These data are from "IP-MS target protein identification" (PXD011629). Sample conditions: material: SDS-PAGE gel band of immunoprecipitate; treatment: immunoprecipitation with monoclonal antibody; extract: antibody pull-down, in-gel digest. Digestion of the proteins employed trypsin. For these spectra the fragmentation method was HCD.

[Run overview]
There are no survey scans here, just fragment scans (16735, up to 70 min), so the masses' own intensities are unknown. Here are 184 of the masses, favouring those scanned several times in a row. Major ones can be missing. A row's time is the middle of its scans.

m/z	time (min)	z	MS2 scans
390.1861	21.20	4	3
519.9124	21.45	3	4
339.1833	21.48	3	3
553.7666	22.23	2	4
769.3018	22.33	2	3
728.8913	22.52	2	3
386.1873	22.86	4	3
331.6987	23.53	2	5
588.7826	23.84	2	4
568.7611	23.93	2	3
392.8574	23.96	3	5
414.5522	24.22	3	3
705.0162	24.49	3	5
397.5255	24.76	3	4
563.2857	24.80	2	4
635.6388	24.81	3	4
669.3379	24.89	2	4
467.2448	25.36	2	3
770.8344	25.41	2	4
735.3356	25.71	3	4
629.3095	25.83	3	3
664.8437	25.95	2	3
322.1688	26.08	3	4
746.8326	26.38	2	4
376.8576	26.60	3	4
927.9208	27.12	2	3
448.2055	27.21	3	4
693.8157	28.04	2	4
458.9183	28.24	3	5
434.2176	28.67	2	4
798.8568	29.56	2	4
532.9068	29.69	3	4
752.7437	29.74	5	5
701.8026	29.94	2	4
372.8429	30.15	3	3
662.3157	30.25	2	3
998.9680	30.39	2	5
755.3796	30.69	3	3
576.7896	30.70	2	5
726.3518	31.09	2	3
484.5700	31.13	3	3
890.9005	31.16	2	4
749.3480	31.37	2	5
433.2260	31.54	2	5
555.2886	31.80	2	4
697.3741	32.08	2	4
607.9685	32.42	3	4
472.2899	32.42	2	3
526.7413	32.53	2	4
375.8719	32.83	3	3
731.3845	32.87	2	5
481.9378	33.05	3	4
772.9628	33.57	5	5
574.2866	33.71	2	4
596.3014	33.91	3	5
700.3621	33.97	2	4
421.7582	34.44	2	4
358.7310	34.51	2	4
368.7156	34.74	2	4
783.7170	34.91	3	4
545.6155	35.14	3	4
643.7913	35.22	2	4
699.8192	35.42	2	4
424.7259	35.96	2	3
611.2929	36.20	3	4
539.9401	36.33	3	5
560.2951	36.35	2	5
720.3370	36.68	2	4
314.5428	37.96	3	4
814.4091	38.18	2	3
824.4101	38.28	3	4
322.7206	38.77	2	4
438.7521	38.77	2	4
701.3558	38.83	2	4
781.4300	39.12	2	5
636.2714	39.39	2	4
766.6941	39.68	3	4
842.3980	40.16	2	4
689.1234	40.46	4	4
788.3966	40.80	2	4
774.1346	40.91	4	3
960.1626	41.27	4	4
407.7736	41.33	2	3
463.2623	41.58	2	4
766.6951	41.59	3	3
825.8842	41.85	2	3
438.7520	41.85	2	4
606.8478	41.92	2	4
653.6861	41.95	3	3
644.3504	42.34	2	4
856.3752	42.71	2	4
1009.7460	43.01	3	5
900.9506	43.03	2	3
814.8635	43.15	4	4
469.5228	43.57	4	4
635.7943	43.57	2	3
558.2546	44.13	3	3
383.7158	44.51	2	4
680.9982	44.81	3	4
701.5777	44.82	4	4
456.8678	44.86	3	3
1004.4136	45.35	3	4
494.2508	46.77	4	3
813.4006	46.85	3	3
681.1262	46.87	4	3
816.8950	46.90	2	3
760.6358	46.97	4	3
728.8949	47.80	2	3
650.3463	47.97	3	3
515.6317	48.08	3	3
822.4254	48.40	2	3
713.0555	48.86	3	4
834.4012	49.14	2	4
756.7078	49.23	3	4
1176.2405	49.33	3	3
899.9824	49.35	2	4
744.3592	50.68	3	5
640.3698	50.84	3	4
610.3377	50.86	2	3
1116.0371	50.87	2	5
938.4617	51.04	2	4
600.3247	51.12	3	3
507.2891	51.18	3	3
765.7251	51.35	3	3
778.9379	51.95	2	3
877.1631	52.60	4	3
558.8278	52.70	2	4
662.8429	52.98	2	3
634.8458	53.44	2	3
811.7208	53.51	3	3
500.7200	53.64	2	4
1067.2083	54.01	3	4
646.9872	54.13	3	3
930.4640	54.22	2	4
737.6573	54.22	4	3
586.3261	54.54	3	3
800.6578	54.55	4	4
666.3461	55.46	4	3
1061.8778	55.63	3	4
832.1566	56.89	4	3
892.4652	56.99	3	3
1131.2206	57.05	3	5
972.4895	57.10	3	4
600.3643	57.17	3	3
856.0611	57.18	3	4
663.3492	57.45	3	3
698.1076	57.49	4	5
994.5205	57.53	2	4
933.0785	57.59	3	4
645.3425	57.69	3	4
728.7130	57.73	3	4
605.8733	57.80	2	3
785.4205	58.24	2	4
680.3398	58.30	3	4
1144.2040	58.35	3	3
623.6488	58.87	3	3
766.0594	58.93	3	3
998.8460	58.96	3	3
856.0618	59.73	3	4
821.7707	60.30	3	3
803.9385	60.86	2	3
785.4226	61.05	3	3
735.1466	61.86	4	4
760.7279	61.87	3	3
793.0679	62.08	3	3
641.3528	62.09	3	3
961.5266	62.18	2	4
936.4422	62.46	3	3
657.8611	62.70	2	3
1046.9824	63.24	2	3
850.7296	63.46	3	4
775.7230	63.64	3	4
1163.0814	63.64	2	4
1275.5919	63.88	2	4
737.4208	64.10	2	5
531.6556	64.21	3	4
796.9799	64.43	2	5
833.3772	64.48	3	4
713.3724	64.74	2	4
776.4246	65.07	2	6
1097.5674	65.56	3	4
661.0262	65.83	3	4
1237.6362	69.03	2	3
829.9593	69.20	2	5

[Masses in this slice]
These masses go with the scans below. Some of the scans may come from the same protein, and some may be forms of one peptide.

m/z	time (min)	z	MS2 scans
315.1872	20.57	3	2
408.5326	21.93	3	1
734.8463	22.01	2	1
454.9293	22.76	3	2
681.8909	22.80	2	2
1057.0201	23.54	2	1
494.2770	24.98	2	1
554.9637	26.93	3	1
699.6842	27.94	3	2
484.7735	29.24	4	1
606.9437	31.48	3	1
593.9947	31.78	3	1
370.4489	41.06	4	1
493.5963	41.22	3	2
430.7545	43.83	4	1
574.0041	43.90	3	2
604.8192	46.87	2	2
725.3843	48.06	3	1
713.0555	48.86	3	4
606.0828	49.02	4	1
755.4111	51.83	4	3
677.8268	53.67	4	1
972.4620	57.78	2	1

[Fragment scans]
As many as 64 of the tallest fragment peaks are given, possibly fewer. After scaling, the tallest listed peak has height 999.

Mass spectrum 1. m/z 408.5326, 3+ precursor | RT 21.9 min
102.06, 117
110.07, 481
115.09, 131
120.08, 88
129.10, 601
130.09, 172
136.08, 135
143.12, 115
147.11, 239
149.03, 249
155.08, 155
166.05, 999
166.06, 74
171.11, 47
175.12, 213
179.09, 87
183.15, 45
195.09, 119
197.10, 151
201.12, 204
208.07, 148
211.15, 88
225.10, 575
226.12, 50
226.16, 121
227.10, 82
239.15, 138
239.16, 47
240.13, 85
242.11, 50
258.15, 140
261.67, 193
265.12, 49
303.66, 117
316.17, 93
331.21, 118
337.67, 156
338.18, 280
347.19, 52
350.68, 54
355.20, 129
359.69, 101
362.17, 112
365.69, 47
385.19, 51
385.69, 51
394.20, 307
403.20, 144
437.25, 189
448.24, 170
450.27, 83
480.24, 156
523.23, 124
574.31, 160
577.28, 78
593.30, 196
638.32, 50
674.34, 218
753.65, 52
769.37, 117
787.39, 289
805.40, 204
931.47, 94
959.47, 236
Peak annotations: 166.05: y1, 265.12: y2, 225.10: b2, 338.18: b3, 437.25: b4, 574.31: b5, 316.17: b6 2+, 359.69: b7 2+, 805.40: b8, 403.20: b8 2+, 959.47: b10, 480.24: b10 2+, 102.06: y1-CH4SO, 201.12: y2-CH4SO, 258.15: y3-CH4SO, 355.20: y4-CH4SO, 350.68: b7-H2O 2+, 787.39: b8-H2O, 394.20: b8-H2O 2+, 197.10: a2, 931.47: a10, 155.08: internal-PG, 195.09: internal-HG, 242.11: internal-SPG, 110.07: imm H
Ranking: {"SHLVHGSSPGVM(+15.99)": "99%"}
Source protein: Nuclear pore complex protein Nup214 (NUP214, P35658, Homo sapiens)

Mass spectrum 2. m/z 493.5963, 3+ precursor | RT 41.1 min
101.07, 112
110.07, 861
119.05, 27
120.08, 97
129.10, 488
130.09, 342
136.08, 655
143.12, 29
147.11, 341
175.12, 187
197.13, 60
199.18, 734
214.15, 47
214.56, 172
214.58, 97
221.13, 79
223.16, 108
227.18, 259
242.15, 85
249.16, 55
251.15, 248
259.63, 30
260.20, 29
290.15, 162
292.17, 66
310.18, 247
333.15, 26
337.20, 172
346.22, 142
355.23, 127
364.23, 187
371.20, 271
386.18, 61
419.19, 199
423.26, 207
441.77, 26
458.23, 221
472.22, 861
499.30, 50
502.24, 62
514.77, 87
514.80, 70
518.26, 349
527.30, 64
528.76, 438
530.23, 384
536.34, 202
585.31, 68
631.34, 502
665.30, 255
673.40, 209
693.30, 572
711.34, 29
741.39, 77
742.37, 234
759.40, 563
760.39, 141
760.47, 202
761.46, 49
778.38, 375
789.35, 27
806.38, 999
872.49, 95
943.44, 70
Peak annotations: 147.11: y1, 310.18: y2, 423.26: y3, 536.34: y4, 673.40: y5, 337.20: y5 2+, 386.18: b3, 530.23: b5, 693.30: b6, 806.38: b7, 943.44: b8, 472.22: b8 2+, 528.76: b9 2+, 585.31: b10 2+, 129.10: y1-H2O, 130.09: y1-NH3, 292.17: y2-H2O, 789.35: b7-NH3, 502.24: a5, 665.30: a6, 778.38: a7, 223.16: internal-LH-CO, 251.15: internal-LH, 364.23: internal-LHL, 527.30: internal-YLHL, 110.07: imm H, 136.08: imm Y
Ranking: {"NRDSGYLHLLYK": "99%"}
Source protein: Nuclear pore complex protein Nup214 (NUP214, P35658, Homo sapiens)
Likely co-fragmented peptide: LLQLVEDR (2+), giving 175.12: y1, 227.18: b2, 290.15: y2, 355.23: b3, 419.19: y3, 518.26: y4, 631.34: y5, 759.40: y6, 872.49: y7

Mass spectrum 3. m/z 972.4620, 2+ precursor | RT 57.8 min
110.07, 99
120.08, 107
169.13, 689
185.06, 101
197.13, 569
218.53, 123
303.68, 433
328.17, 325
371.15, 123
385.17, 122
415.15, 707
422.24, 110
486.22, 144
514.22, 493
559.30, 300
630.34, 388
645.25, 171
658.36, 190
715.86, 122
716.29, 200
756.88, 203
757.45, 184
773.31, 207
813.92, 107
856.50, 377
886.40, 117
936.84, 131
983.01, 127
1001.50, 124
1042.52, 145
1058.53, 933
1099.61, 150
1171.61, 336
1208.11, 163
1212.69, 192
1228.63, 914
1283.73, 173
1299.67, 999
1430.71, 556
Peak annotations: 422.24: y3, 559.30: y4, 630.34: y5, 1001.50: y8, 1058.53: y9, 1171.61: y10, 1228.63: y11, 1299.67: y12, 1430.71: y13, 715.86: y13 2+, 813.92: y15 2+, 415.15: b4, 514.22: b5, 645.25: b6, 716.29: b7, 773.31: b8, 886.40: b9, 756.88: y14-NH3 2+, 185.06: b2-H2O, 486.22: a5, 169.13: internal-PV-CO, 197.13: internal-PV, 328.17: internal-PVM, 110.07: imm H, 120.08: imm F
Ranking: {"DSDPVMAGIGEEIAHFQK": "99%"}
Source protein: Nuclear pore complex protein Nup214 (NUP214, P35658, Homo sapiens)

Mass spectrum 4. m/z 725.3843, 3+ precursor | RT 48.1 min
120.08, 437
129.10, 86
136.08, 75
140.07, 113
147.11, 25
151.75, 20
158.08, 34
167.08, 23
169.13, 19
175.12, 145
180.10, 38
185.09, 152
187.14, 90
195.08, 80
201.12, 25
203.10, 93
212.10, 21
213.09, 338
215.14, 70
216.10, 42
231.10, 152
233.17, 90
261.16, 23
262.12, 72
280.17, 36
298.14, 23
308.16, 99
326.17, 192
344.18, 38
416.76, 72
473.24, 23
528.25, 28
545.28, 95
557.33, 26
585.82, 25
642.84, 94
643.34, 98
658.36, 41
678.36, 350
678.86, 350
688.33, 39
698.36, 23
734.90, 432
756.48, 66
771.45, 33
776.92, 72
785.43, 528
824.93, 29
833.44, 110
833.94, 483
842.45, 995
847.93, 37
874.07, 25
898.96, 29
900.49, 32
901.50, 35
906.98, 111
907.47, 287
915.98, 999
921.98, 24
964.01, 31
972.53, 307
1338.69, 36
Peak annotations: 175.12: y1, 545.28: y4, 658.36: y5, 771.45: y6, 900.49: y7, 585.82: y9 2+, 642.84: y10 2+, 678.36: y11 2+, 734.90: y12 2+, 785.43: y13 2+, 842.45: y14 2+, 915.98: y15 2+, 972.53: y16 2+, 231.10: b2, 344.18: b3, 528.25: y4-NH3, 1338.69: y11-NH3, 776.92: y13-NH3 2+, 833.44: y14-H2O 2+, 833.94: y14-NH3 2+, 906.98: y15-H2O 2+, 907.47: y15-NH3 2+, 964.01: y16-NH3 2+, 213.09: b2-H2O, 326.17: b3-H2O, 473.24: b4-H2O, 688.33: b6-H2O, 203.10: a2, 187.14: internal-TL-CO, 215.14: internal-TL, 216.10: internal-NT, 233.17: internal-LF-CO, 261.16: internal-LF, 262.12: internal-FN, 120.08: imm F, 643.34: y10 2+ isotope, 678.86: y11 2+ isotope, 901.50: y7 isotope
Ranking: {"ETLFNTLANNREIINQQR": "99%"}
Source protein: Nuclear pore complex protein Nup214 (NUP214, P35658, Homo sapiens)

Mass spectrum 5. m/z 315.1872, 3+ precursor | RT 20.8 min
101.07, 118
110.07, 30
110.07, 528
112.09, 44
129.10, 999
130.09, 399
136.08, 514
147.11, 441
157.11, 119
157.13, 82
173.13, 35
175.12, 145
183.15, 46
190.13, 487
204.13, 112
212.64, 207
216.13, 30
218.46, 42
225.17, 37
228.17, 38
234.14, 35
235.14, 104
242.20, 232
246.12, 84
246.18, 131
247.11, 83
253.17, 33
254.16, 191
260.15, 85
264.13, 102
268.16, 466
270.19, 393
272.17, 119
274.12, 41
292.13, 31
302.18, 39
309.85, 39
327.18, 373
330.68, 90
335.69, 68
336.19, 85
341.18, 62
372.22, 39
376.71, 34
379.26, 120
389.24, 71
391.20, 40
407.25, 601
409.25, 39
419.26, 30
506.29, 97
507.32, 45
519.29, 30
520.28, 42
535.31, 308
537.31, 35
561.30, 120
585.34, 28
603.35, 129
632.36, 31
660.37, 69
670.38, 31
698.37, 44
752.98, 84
Peak annotations: 147.11: y1, 246.18: y2, 409.25: y3, 537.31: y4, 270.19: b2, 407.25: b3, 204.13: b3 2+, 535.31: b4, 268.16: b4 2+, 698.37: b5, 129.10: y1-H2O, 130.09: y1-NH3, 228.17: y2-H2O, 519.29: y4-H2O, 520.28: y4-NH3, 253.17: b2-NH3, 389.24: b3-H2O, 341.18: b5-NH3 2+, 242.20: a2, 379.26: a3, 507.32: a4, 670.38: a5, 264.13: internal-QY-CO, 292.13: internal-QY, 391.20: internal-QYV, 101.07: imm Q, 110.07: imm H, 112.09: imm R-NH3, 136.08: imm Y
Ranking: {"RLHQYVK": "99%"}
Source protein: Nuclear pore complex protein Nup214 (NUP214, P35658, Homo sapiens)

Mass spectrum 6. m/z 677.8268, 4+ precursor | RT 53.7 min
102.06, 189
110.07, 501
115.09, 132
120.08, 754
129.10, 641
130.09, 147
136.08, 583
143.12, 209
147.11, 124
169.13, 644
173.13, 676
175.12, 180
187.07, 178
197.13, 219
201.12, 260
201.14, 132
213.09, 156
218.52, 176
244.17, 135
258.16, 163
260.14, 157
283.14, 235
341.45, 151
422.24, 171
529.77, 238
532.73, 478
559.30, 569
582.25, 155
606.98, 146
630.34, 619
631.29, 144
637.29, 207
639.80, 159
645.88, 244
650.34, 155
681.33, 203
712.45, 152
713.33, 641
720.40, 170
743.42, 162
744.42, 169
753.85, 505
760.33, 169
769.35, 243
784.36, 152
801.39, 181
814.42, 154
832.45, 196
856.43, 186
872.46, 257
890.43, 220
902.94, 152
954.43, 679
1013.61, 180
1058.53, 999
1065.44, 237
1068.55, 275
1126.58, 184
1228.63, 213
Relative to scan 3, this peptide measures about 764.37 Da heavier. Shared peaks include that scan's y3, y4, y5, y9 and y11.
Peak annotations: 147.11: y1, 422.24: y3, 559.30: y4, 630.34: y5, 743.42: y6, 872.46: y7, 1058.53: y9, 529.77: y9 2+, 1228.63: y11, 650.34: y12 2+, 637.29: b5, 639.80: b11 2+, 769.35: b14 2+, 129.10: y1-H2O, 130.09: y1-NH3, 1065.44: b9-NH3, 532.73: b9-H2O 2+, 631.29: b11-NH3 2+, 102.06: imm E, 110.07: imm H, 120.08: imm F
Ranking: {"QGHQWKDSDPVMAGIGEEIAHFQK": "99%"}
Source protein: Nuclear pore complex protein Nup214 (NUP214, P35658, Homo sapiens)

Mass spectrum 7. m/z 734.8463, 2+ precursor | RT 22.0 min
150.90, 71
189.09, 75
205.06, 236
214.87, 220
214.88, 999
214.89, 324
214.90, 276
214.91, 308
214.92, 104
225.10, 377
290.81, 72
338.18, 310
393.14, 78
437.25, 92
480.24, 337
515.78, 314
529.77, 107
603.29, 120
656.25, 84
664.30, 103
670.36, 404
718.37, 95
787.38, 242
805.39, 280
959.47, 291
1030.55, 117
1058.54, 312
Relative to scan 1, this peptide measures about 245.10 Da heavier. Shared peaks include scan 1's b2, b3, b4, b8, b10 and b10 2+.
Peak annotations: 664.30: y7, 225.10: b2, 338.18: b3, 437.25: b4, 718.37: b7, 805.39: b8, 959.47: b10, 480.24: b10 2+, 1058.54: b11, 529.77: b11 2+, 603.29: b12 2+, 189.09: y2-H2O, 393.14: y4-H2O, 787.38: b8-H2O, 1030.55: a11, 205.06: internal-M(+15.99)G
Ranking: {"SHLVHGSSPGVM(+15.99)GTS": "99%"}
Source protein: Nuclear pore complex protein Nup214 (NUP214, P35658, Homo sapiens)

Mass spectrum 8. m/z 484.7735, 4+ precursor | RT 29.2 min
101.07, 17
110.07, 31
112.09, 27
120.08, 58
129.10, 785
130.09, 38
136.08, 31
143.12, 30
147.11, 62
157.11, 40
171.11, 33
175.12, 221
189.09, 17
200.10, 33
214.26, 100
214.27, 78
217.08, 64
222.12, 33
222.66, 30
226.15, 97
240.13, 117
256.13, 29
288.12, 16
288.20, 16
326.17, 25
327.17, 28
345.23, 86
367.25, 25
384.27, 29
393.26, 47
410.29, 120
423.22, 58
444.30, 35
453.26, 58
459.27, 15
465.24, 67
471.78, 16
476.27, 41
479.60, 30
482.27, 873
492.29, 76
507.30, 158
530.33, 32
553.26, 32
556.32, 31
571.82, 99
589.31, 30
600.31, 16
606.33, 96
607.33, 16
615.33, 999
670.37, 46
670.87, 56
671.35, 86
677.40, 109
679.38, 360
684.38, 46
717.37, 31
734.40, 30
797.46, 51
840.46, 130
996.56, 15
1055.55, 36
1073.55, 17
Peak annotations: 175.12: y1, 444.30: y3, 222.66: y3 2+, 471.78: y7 2+, 507.30: y8 2+, 571.82: y9 2+, 615.33: y10 2+, 679.38: y11 2+, 453.26: y11 3+, 367.25: b3, 482.27: b4, 157.11: y1-H2O, 556.32: y4-NH3, 684.38: y5-NH3, 797.46: y6-NH3, 996.56: y8-NH3, 606.33: y10-H2O 2+, 670.37: y11-H2O 2+, 670.87: y11-NH3 2+, 465.24: b4-NH3, 189.09: internal-SE-CO, 200.10: internal-AQ, 217.08: internal-SE, 226.15: internal-PK, 288.12: internal-SEA, 326.17: internal-PLD, 423.22: internal-PLDP, 101.07: imm Q, 112.09: imm R-NH3
Ranking: {"RPLDPKSEAQLQEIRR": "99%"}
Source protein: Nuclear pore complex protein Nup214 (NUP214, P35658, Homo sapiens)

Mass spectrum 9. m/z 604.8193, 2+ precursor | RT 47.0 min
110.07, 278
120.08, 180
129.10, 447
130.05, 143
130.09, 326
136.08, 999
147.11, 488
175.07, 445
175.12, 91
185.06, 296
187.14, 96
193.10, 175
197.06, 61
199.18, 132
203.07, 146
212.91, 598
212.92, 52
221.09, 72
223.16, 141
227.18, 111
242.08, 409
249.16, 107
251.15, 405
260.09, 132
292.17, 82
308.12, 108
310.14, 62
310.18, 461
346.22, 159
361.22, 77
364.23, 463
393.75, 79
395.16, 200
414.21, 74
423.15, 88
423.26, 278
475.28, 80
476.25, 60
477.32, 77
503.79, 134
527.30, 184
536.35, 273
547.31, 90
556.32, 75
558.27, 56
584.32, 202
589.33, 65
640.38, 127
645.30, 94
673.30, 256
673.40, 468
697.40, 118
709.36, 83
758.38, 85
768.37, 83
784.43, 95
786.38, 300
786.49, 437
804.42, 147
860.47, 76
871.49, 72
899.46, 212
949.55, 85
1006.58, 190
Relative to scan 2, this peptide measures about 270.14 Da lighter. Shared peaks include scan 2's y1, y2, y3, y4 and y5. Shifted by that mass: that scan's b5 to 260.09 (b3 here), b6 to 423.15 (b4 here), b8 to 673.30 (b6 here).
Peak annotations: 147.11: y1, 310.18: y2, 423.26: y3, 536.35: y4, 673.40: y5, 786.49: y6, 393.75: y6 2+, 949.55: y7, 475.28: y7 2+, 1006.58: y8, 503.79: y8 2+, 547.31: y9 2+, 203.07: b2, 260.09: b3, 423.15: b4, 673.30: b6, 786.38: b7, 899.46: b8, 129.10: y1-H2O, 130.09: y1-NH3, 292.17: y2-H2O, 185.06: b2-H2O, 242.08: b3-H2O, 768.37: b7-H2O, 175.07: a2, 395.16: a4, 645.30: a6, 758.38: a7, 193.10: internal-GY-CO, 199.18: internal-LL-CO, 221.09: internal-GY, 223.16: internal-LH-CO, 227.18: internal-LL, 251.15: internal-LH, 308.12: internal-SGY, 364.23: internal-LHL, 414.21: internal-YLH, 477.32: internal-LHLL, 527.30: internal-YLHL, 110.07: imm H, 136.08: imm Y
Ranking: {"DSGYLHLLYK": "99%"}
Source protein: Nuclear pore complex protein Nup214 (NUP214, P35658, Homo sapiens)

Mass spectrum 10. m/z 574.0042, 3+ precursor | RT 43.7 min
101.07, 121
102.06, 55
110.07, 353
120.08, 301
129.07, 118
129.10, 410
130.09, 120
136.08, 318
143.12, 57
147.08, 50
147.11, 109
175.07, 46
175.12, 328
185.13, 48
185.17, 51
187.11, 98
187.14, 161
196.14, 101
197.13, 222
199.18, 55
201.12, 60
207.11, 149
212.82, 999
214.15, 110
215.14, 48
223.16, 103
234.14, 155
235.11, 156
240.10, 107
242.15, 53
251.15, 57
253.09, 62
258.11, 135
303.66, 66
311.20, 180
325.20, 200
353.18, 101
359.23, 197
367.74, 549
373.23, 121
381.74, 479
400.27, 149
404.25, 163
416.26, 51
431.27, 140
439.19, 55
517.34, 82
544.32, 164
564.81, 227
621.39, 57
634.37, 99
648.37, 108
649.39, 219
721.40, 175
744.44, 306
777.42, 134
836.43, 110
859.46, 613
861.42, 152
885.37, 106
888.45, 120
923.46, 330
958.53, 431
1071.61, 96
Peak annotations: 175.12: y1, 416.26: y3, 544.32: y4, 744.44: y6, 859.46: y7, 958.53: y8, 1071.61: y9, 649.39: b5, 325.20: b5 2+, 381.74: b6 2+, 431.27: b7 2+, 373.23: b6-NH3 2+, 621.39: a5, 101.07: imm Q, 110.07: imm H
Ranking: {"KRLNHLVDSLQQLR": "99%"}
Source protein: Nuclear pore complex protein Nup214 (NUP214, P35658, Homo sapiens)
Likely co-fragmented peptide: SSTISVHDPFSDVSDSSFPKR (4+), giving 175.07: b2, 400.27: y3, 634.37: y5, 721.40: y6, 836.43: y7, 923.46: y8

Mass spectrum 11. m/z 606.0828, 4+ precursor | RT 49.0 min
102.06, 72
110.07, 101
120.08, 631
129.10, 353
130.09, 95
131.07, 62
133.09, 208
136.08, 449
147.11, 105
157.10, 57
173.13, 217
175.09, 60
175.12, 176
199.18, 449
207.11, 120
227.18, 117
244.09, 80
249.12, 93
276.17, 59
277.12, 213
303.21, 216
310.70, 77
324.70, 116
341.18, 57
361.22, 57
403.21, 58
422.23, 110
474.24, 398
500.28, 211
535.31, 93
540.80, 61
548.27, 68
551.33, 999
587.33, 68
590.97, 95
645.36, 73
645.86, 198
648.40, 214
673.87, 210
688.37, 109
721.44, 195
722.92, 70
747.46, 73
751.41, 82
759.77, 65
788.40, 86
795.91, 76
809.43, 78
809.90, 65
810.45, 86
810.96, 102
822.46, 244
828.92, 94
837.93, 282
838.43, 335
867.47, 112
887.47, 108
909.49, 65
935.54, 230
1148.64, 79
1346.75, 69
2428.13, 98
Peak annotations: 175.12: y1, 403.21: y3, 474.24: y4, 587.33: y5, 688.37: y6, 837.93: y14 2+, 887.47: y15 2+, 422.23: b3, 535.31: b4, 648.40: b5, 324.70: b5 2+, 747.46: b6, 810.45: b13 2+, 867.47: b14 2+, 828.92: y14-H2O 2+, 909.49: b15-NH3 2+, 500.28: internal-RETL, 102.06: imm E, 110.07: imm H, 120.08: imm F, 810.96: b13 2+ isotope, 838.43: y14 2+ isotope
Ranking: {"QRHLLVPERETLFNTLANNR": "99%"}
Source protein: Nuclear pore complex protein Nup214 (NUP214, P35658, Homo sapiens)

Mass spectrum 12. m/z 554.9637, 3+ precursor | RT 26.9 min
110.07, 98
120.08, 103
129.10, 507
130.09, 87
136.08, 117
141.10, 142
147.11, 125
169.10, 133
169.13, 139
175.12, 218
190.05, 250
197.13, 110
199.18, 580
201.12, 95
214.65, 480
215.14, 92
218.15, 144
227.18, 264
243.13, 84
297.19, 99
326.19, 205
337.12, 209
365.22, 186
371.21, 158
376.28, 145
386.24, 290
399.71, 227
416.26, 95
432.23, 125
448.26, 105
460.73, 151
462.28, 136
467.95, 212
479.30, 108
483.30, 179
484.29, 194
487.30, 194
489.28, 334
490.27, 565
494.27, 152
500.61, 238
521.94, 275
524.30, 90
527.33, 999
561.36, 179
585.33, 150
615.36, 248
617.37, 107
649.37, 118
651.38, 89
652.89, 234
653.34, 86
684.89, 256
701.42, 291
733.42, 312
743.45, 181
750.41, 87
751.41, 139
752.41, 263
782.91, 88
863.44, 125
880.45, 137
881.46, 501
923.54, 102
Peak annotations: 175.12: y1, 416.26: y3, 487.30: y4, 615.36: y5, 743.45: y6, 494.27: y8 2+, 521.94: y13 3+, 197.13: b2, 923.54: y8-CH4SO, 462.28: y8-CH4SO 2+, 585.33: y10-H3PO4 2+, 649.37: y11-H3PO4 2+, 684.89: y12-H3PO4 2+, 733.42: y13-H3PO4 2+, 169.13: a2
Ranking: {"VPAKLS(+79.97)PM(+15.99)KQAQLR": "95%"}
Source protein: Nuclear pore complex protein Nup214 (NUP214, P35658, Homo sapiens)

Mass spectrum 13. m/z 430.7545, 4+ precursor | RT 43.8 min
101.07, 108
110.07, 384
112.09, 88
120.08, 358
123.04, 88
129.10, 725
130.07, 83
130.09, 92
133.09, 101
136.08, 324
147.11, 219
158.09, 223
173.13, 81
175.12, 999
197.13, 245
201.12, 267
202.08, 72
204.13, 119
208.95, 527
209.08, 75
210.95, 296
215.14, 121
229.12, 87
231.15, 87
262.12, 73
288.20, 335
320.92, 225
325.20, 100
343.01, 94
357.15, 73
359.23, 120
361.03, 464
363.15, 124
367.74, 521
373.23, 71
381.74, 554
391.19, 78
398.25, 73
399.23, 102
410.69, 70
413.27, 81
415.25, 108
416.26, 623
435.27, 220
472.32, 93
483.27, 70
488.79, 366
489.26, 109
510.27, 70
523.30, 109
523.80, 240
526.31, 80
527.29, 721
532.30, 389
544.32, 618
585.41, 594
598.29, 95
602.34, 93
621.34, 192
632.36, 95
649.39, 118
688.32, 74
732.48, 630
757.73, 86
Same neutral mass as scan 10, in a different charge state and at about the same time. The peaks in common include scan 10's b5, b5 2+, b6 2+, y1, y3 and y4.
Peak annotations: 175.12: y1, 288.20: y2, 416.26: y3, 544.32: y4, 649.39: b5, 325.20: b5 2+, 381.74: b6 2+, 488.79: b8 2+, 532.30: b9 2+, 158.09: y1-NH3, 398.25: y3-H2O, 399.23: y3-NH3, 526.31: y4-H2O, 527.29: y4-NH3, 632.36: b5-NH3, 373.23: b6-NH3 2+, 523.30: b9-H2O 2+, 173.13: internal-SL-CO, 201.12: internal-SL, 101.07: imm Q, 110.07: imm H, 112.09: imm R-NH3
Ranking: {"KRLNHLVDSLQQLR": "99%"}
Source protein: Nuclear pore complex protein Nup214 (NUP214, P35658, Homo sapiens)

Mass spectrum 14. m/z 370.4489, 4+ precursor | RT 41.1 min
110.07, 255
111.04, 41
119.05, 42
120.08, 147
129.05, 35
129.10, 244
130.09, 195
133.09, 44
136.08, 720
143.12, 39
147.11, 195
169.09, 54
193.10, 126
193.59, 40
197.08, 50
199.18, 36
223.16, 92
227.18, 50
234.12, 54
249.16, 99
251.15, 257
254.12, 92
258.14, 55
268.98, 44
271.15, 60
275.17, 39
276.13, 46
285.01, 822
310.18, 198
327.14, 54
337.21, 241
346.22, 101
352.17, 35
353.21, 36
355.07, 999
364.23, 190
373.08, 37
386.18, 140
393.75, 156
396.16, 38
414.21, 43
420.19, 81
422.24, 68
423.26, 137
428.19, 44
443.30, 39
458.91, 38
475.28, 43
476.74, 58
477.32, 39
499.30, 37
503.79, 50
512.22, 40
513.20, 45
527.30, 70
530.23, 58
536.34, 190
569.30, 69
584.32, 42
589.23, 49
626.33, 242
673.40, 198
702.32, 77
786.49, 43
The same neutral mass as scan 2, at another charge and at about the same time. Recurring here: scan 2's b3, b5, y1, y2, y3, y4, y5 and y5 2+.
Peak annotations: 147.11: y1, 310.18: y2, 423.26: y3, 536.34: y4, 673.40: y5, 337.21: y5 2+, 786.49: y6, 393.75: y6 2+, 475.28: y7 2+, 503.79: y8 2+, 271.15: b2, 386.18: b3, 193.59: b3 2+, 530.23: b5, 129.10: y1-H2O, 130.09: y1-NH3, 254.12: b2-NH3, 512.22: b5-H2O, 513.20: b5-NH3, 364.23: internal-LHL, 414.21: internal-YLH, 477.32: internal-LHLL, 527.30: internal-YLHL, 110.07: imm H, 136.08: imm Y
Ranking: {"NRDSGYLHLLYK": "99%"}
Source protein: Nuclear pore complex protein Nup214 (NUP214, P35658, Homo sapiens)

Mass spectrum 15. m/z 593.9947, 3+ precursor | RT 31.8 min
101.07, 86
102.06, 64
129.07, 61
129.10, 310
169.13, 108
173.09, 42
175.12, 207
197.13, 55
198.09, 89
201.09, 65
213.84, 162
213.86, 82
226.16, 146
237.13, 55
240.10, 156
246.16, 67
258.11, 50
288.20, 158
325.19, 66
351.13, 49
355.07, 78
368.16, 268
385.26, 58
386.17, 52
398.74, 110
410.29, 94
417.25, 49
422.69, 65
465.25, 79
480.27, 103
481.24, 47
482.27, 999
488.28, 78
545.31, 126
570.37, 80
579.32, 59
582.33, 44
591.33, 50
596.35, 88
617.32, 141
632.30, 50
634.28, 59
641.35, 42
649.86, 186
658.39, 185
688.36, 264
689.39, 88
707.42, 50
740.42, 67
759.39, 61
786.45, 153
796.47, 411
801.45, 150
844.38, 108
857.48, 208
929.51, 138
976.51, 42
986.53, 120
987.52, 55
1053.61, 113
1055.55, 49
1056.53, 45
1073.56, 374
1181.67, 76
Relative to scan 8, the neutral mass is about 156.10 Da lighter. Shared peaks include that scan's b4 and y1. Shifted by that mass: scan 8's y3 to 288.20 (y2 here).
Peak annotations: 175.12: y1, 288.20: y2, 417.25: y3, 545.31: y4, 658.39: y5, 786.45: y6, 857.48: y7, 986.53: y8, 1073.56: y9, 649.86: y11 2+, 482.27: b4, 579.32: b5, 707.42: b6, 1055.55: y9-H2O, 1056.53: y9-NH3, 641.35: y11-NH3 2+, 237.13: b2-NH3, 465.25: b4-NH3, 173.09: internal-EA-CO, 201.09: internal-EA, 226.16: internal-PK, 101.07: imm Q, 102.06: imm E
Ranking: {"RPLDPKSEAQLQEIR": "99%"}
Source protein: Nuclear pore complex protein Nup214 (NUP214, P35658, Homo sapiens)
Likely co-fragmented peptide: EQQLAEIEAR (2+), giving 246.16: y2, 258.11: b2, 386.17: b3, 488.28: y4, 617.32: y5, 688.36: y6, 801.45: y7, 929.51: y8

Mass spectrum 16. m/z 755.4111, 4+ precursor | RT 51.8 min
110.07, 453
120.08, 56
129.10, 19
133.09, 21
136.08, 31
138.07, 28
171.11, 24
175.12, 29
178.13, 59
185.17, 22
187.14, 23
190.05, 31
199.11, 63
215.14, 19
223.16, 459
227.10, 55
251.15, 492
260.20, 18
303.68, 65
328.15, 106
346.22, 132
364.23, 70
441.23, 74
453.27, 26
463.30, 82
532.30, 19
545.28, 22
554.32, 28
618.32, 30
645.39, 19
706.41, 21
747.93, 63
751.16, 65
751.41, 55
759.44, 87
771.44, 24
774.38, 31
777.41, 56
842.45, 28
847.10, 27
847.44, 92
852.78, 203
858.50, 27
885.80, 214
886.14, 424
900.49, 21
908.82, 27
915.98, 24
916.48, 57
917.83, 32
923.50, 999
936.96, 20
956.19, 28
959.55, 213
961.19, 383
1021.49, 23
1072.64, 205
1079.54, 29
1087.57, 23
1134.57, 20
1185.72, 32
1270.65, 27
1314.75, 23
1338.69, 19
Against scan 4, the neutral mass is about 844.48 Da heavier. The peaks in common include that scan's y1, y4, y6, y7, y14 2+ and y15 2+.
Peak annotations: 175.12: y1, 545.28: y4, 771.44: y6, 900.49: y7, 842.45: y14 2+, 915.98: y15 2+, 1087.57: y18 2+, 777.41: y19 3+, 852.78: y21 3+, 885.80: y22 3+, 923.50: y23 3+, 961.19: y24 3+, 251.15: b2, 364.23: b3, 463.30: b4, 1338.69: y11-NH3, 346.22: b3-H2O, 916.48: b16-NH3 2+, 223.16: a2, 751.16: p-NH3 4+, 187.14: internal-TL-CO, 199.11: internal-PE-CO, 215.14: internal-TL, 227.10: internal-PE, 110.07: imm H, 120.08: imm F, 751.41: p-NH3 4+ isotope, 886.14: y22 3+ isotope
Ranking: {"HLLVPERETLFNTLANNREIINQQR": "99%"}
Source protein: Nuclear pore complex protein Nup214 (NUP214, P35658, Homo sapiens)

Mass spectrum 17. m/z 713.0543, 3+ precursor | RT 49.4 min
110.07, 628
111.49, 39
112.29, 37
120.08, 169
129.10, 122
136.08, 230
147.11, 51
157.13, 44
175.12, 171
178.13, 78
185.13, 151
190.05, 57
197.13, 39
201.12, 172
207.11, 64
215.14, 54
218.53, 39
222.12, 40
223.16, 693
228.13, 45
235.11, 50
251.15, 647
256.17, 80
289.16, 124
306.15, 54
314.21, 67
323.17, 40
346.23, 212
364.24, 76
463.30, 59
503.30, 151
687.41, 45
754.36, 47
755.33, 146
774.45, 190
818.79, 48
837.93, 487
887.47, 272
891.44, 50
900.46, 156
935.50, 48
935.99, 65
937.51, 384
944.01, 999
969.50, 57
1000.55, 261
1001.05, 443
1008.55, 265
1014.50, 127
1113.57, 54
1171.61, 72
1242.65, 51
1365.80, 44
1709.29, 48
Against scan 11, this peptide measures about 284.16 Da lighter. Recurring here: scan 11's y1, y14 2+ and y15 2+. Moved by the same mass: scan 11's b4 to 251.15 (b2 here), b5 to 364.24 (b3 here), b6 to 463.30 (b4 here).
Peak annotations: 175.12: y1, 289.16: y2, 837.93: y14 2+, 887.47: y15 2+, 944.01: y16 2+, 1000.55: y17 2+, 251.15: b2, 364.24: b3, 463.30: b4, 935.50: y16-NH3 2+, 346.23: b3-H2O, 223.16: a2, 157.13: internal-LA-CO, 185.13: internal-LA, 197.13: internal-VP, 215.14: internal-TL, 110.07: imm H, 120.08: imm F, 1001.05: y17 2+ isotope
Ranking: {"HLLVPERETLFNTLANNR": "90%"}
Source protein: Nuclear pore complex protein Nup214 (NUP214, P35658, Homo sapiens)

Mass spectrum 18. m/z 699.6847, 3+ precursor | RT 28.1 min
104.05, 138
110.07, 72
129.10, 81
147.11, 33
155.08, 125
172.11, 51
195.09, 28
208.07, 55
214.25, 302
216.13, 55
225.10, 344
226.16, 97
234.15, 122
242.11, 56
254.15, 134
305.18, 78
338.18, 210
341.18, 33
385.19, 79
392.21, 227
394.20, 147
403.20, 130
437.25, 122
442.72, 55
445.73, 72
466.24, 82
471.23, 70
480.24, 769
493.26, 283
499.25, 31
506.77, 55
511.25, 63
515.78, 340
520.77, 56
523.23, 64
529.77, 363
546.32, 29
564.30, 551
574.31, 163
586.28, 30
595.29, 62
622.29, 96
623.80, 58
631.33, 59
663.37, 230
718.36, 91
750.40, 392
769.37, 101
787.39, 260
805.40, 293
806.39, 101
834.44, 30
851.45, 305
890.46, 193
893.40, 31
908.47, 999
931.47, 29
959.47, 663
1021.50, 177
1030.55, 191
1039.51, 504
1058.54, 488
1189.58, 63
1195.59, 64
Compared with scan 7, the neutral mass is about 628.35 Da heavier. The peaks in common include that scan's b3, b4, b7, b8, b10, b10 2+, b11 and b11 2+.
Peak annotations: 147.11: y1, 234.15: y2, 305.18: y3, 392.21: y4, 493.26: y5, 564.30: y6, 663.37: y7, 750.40: y8, 851.45: y9, 908.47: y10, 1039.51: y11, 1195.59: y13, 225.10: b2, 338.18: b3, 437.25: b4, 574.31: b5, 631.33: b6, 718.36: b7, 805.40: b8, 403.20: b8 2+, 959.47: b10, 480.24: b10 2+, 1058.54: b11, 529.77: b11 2+, 1189.58: b12, 595.29: b12 2+, 623.80: b13 2+, 129.10: y1-H2O, 216.13: y2-H2O, 890.46: y10-H2O, 445.73: y10-H2O 2+, 1021.50: y11-H2O, 511.25: y11-H2O 2+, 787.39: b8-H2O, 394.20: b8-H2O 2+, 442.72: b9-H2O 2+, 471.23: b10-H2O 2+, 520.77: b11-H2O 2+, 546.32: a5, 931.47: a10, 1030.55: a11, 155.08: internal-PG, 195.09: internal-HG, 242.11: internal-SPG, 254.15: internal-PGV, 341.18: internal-SPGV, 385.19: internal-PGVM, 104.05: imm M, 110.07: imm H
Ranking: {"SHLVHGSSPGVMGTSVATSASK": "99%"}
Source protein: Nuclear pore complex protein Nup214 (NUP214, P35658, Homo sapiens)

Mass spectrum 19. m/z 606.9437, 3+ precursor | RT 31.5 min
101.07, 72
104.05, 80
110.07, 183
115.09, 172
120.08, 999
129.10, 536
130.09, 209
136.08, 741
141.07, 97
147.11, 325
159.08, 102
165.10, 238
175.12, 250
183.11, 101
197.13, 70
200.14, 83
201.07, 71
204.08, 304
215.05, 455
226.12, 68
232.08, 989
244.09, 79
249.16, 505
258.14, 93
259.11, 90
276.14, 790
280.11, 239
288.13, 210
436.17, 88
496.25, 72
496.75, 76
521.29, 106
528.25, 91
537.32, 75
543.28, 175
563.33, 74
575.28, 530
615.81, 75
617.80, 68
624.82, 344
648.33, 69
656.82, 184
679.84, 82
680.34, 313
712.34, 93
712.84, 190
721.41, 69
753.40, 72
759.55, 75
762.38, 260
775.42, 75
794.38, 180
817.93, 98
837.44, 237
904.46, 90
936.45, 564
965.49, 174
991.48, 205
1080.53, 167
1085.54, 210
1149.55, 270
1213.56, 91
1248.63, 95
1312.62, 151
Peak annotations: 175.12: y1, 563.33: y4, 528.25: y8 2+, 1213.56: y10, 1312.62: y11, 656.82: y11 2+, 794.38: y13 2+, 232.08: b2, 775.42: y6-CH4SO, 904.46: y7-CH4SO, 991.48: y8-CH4SO, 496.25: y8-CH4SO 2+, 1149.55: y10-CH4SO, 1248.63: y11-CH4SO, 624.82: y11-CH4SO 2+, 712.34: y12-NH3 2+, 762.38: y13-CH4SO 2+, 204.08: a2, 258.14: internal-VGT, 436.17: internal-C(+57.02)FQ, 101.07: imm Q, 104.05: imm M, 120.08: imm F, 496.75: y8-CH4SO 2+ isotope
Ranking: {"AC(+57.02)FQVGTSEEM(+15.99)KM(+15.99)LR": "90%"}
Source protein: Nuclear pore complex protein Nup214 (NUP214, P35658, Homo sapiens)

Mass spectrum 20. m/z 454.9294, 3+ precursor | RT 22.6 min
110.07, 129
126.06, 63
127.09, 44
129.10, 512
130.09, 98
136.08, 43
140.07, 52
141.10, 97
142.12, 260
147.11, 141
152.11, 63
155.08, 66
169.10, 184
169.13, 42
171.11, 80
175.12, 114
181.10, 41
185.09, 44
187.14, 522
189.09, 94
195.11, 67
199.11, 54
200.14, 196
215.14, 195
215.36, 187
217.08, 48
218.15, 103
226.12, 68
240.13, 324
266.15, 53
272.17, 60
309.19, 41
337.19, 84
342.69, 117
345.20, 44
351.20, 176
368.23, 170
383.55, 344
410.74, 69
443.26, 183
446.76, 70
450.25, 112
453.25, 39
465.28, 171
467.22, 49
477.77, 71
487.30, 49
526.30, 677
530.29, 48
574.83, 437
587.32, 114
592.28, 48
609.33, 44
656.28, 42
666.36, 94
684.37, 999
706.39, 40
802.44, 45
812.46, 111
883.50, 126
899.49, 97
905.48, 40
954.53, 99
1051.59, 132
Peak annotations: 147.11: y1, 218.15: y2, 443.26: y4, 530.29: y5, 587.32: y6, 684.37: y7, 342.69: y7 2+, 812.46: y8, 883.50: y9, 954.53: y10, 477.77: y10 2+, 1051.59: y11, 526.30: y11 2+, 351.20: y11 3+, 574.83: y12 2+, 383.55: y12 3+, 215.14: b2, 129.10: y1-H2O, 130.09: y1-NH3, 200.14: y2-H2O, 666.36: y7-H2O, 187.14: a2, 127.09: internal-PG-CO, 141.10: internal-PA-CO, 155.08: internal-PG, 169.10: internal-PA, 171.11: internal-TP-CO, 181.10: internal-TP-H2O, 185.09: internal-SP, 195.11: internal-PP, 199.11: internal-TP, 226.12: internal-PQ, 240.13: internal-PAA, 266.15: internal-PPA, 337.19: internal-PPAA, 368.23: internal-PAAK, 465.28: internal-PPAAK, 467.22: internal-PGSPQ
Ranking: {"ITPPAAKPGSPQAK": "99%"}
Source protein: Nuclear pore complex protein Nup214 (NUP214, P35658, Homo sapiens)

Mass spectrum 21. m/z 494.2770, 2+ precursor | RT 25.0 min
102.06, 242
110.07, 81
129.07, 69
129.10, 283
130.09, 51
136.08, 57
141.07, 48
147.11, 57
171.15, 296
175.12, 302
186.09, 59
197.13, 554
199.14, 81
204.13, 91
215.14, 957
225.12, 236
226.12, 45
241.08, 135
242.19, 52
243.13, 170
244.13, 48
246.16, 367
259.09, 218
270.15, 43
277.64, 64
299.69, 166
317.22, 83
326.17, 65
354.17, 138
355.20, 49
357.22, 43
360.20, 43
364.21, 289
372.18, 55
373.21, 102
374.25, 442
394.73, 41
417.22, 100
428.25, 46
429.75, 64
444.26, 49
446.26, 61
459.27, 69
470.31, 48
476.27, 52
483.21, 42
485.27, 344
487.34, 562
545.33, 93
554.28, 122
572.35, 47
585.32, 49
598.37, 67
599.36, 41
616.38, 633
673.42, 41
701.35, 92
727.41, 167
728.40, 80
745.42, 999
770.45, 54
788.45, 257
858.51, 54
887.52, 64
Peak annotations: 175.12: y1, 246.16: y2, 374.25: y3, 487.34: y4, 616.38: y5, 745.42: y6, 373.21: y6 2+, 858.51: y7, 429.75: y7 2+, 243.13: b2, 372.18: b3, 357.22: y3-NH3, 470.31: y4-NH3, 598.37: y5-H2O, 599.36: y5-NH3, 299.69: y5-H2O 2+, 727.41: y6-H2O, 364.21: y6-H2O 2+, 225.12: b2-H2O, 354.17: b3-H2O, 483.21: b4-H2O, 102.06: a1, 215.14: a2, 485.27: p-H2O 2+, 241.08: internal-EE-H2O, 242.19: internal-LK, 259.09: internal-EE
Ranking: {"ELEELKAR": "99%"}
Source protein: Nuclear pore complex protein Nup214 (NUP214, P35658, Homo sapiens)

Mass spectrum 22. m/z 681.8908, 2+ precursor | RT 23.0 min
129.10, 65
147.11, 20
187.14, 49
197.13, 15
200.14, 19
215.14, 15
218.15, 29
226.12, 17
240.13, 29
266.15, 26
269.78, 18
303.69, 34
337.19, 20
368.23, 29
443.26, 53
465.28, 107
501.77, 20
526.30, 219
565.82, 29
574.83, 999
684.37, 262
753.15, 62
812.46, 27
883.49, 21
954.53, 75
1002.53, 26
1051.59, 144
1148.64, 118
Same neutral mass as scan 20, in a different charge state and at about the same time. Shared peaks include scan 20's y4, y7, y8, y9, y10, y11, y11 2+ and y12 2+.
Peak annotations: 147.11: y1, 218.15: y2, 443.26: y4, 684.37: y7, 812.46: y8, 883.49: y9, 954.53: y10, 1051.59: y11, 526.30: y11 2+, 1148.64: y12, 574.83: y12 2+, 215.14: b2, 129.10: y1-H2O, 200.14: y2-H2O, 565.82: y12-H2O 2+, 197.13: b2-H2O, 187.14: a2, 226.12: internal-PQ, 240.13: internal-PAA, 266.15: internal-PPA, 337.19: internal-PPAA, 368.23: internal-PAAK, 465.28: internal-PPAAK
Ranking: {"ITPPAAKPGSPQAK": "99%"}
Source protein: Nuclear pore complex protein Nup214 (NUP214, P35658, Homo sapiens)

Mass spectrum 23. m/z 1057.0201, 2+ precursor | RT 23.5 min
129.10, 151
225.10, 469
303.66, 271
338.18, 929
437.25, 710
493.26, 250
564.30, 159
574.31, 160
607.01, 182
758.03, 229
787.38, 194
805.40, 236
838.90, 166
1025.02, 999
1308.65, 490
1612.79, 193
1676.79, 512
Relative to scan 18, the neutral mass is about 15.99 Da heavier. Recurring here: that scan's b2, b3, b4, b5, b8, y5 and y6.
Peak annotations: 493.26: y5, 564.30: y6, 1308.65: y14, 1676.79: y18, 838.90: y18 2+, 225.10: b2, 338.18: b3, 437.25: b4, 574.31: b5, 805.40: b8, 129.10: y1-H2O, 1612.79: y18-CH4SO, 787.38: b8-H2O, 1025.02: p-CH4SO 2+
Ranking: {"SHLVHGSSPGVM(+15.99)GTSVATSASK": "90%"}
Source protein: Nuclear pore complex protein Nup214 (NUP214, P35658, Homo sapiens)

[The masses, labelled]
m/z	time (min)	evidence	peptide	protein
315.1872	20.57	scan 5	RLHQYVK	NUP214
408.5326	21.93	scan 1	SHLVHGSSPGVM(+15.99)	NUP214
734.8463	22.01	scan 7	SHLVHGSSPGVM(+15.99)GTS	NUP214
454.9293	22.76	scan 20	ITPPAAKPGSPQAK	NUP214
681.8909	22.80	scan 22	ITPPAAKPGSPQAK	NUP214
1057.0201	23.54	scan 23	SHLVHGSSPGVM(+15.99)GTSVATSASK	NUP214
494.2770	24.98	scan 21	ELEELKAR	NUP214
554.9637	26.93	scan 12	VPAKLS(+79.97)PM(+15.99)KQAQLR	NUP214
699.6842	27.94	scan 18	SHLVHGSSPGVMGTSVATSASK	NUP214
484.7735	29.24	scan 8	RPLDPKSEAQLQEIRR	NUP214
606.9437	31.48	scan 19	AC(+57.02)FQVGTSEEM(+15.99)KM(+15.99)LR	NUP214
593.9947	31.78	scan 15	RPLDPKSEAQLQEIR	NUP214
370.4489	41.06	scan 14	NRDSGYLHLLYK	NUP214
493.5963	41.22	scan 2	NRDSGYLHLLYK	NUP214
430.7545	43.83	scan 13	KRLNHLVDSLQQLR	NUP214
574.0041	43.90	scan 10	KRLNHLVDSLQQLR	NUP214
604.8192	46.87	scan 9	DSGYLHLLYK	NUP214
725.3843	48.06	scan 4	ETLFNTLANNREIINQQR	NUP214
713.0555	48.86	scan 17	HLLVPERETLFNTLANNR	NUP214
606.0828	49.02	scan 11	QRHLLVPERETLFNTLANNR	NUP214
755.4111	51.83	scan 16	HLLVPERETLFNTLANNREIINQQR	NUP214
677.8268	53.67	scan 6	QGHQWKDSDPVMAGIGEEIAHFQK	NUP214
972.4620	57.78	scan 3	DSDPVMAGIGEEIAHFQK	NUP214

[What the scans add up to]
- Scans 1, 2, 3, 4, 5, 6, 7, 8, 9, 10, 11, 12, 13, 14, 15, 16, 17, 18, 19, 20, 21, 22 and 23: 19 peptides of Nuclear pore complex protein Nup214 (NUP214, P35658, Homo sapiens). These scans cover residues 669-682, 692-723, 727-741, 789-822, 846-886, 935-948 and 1038-1059 of its 2090 residues.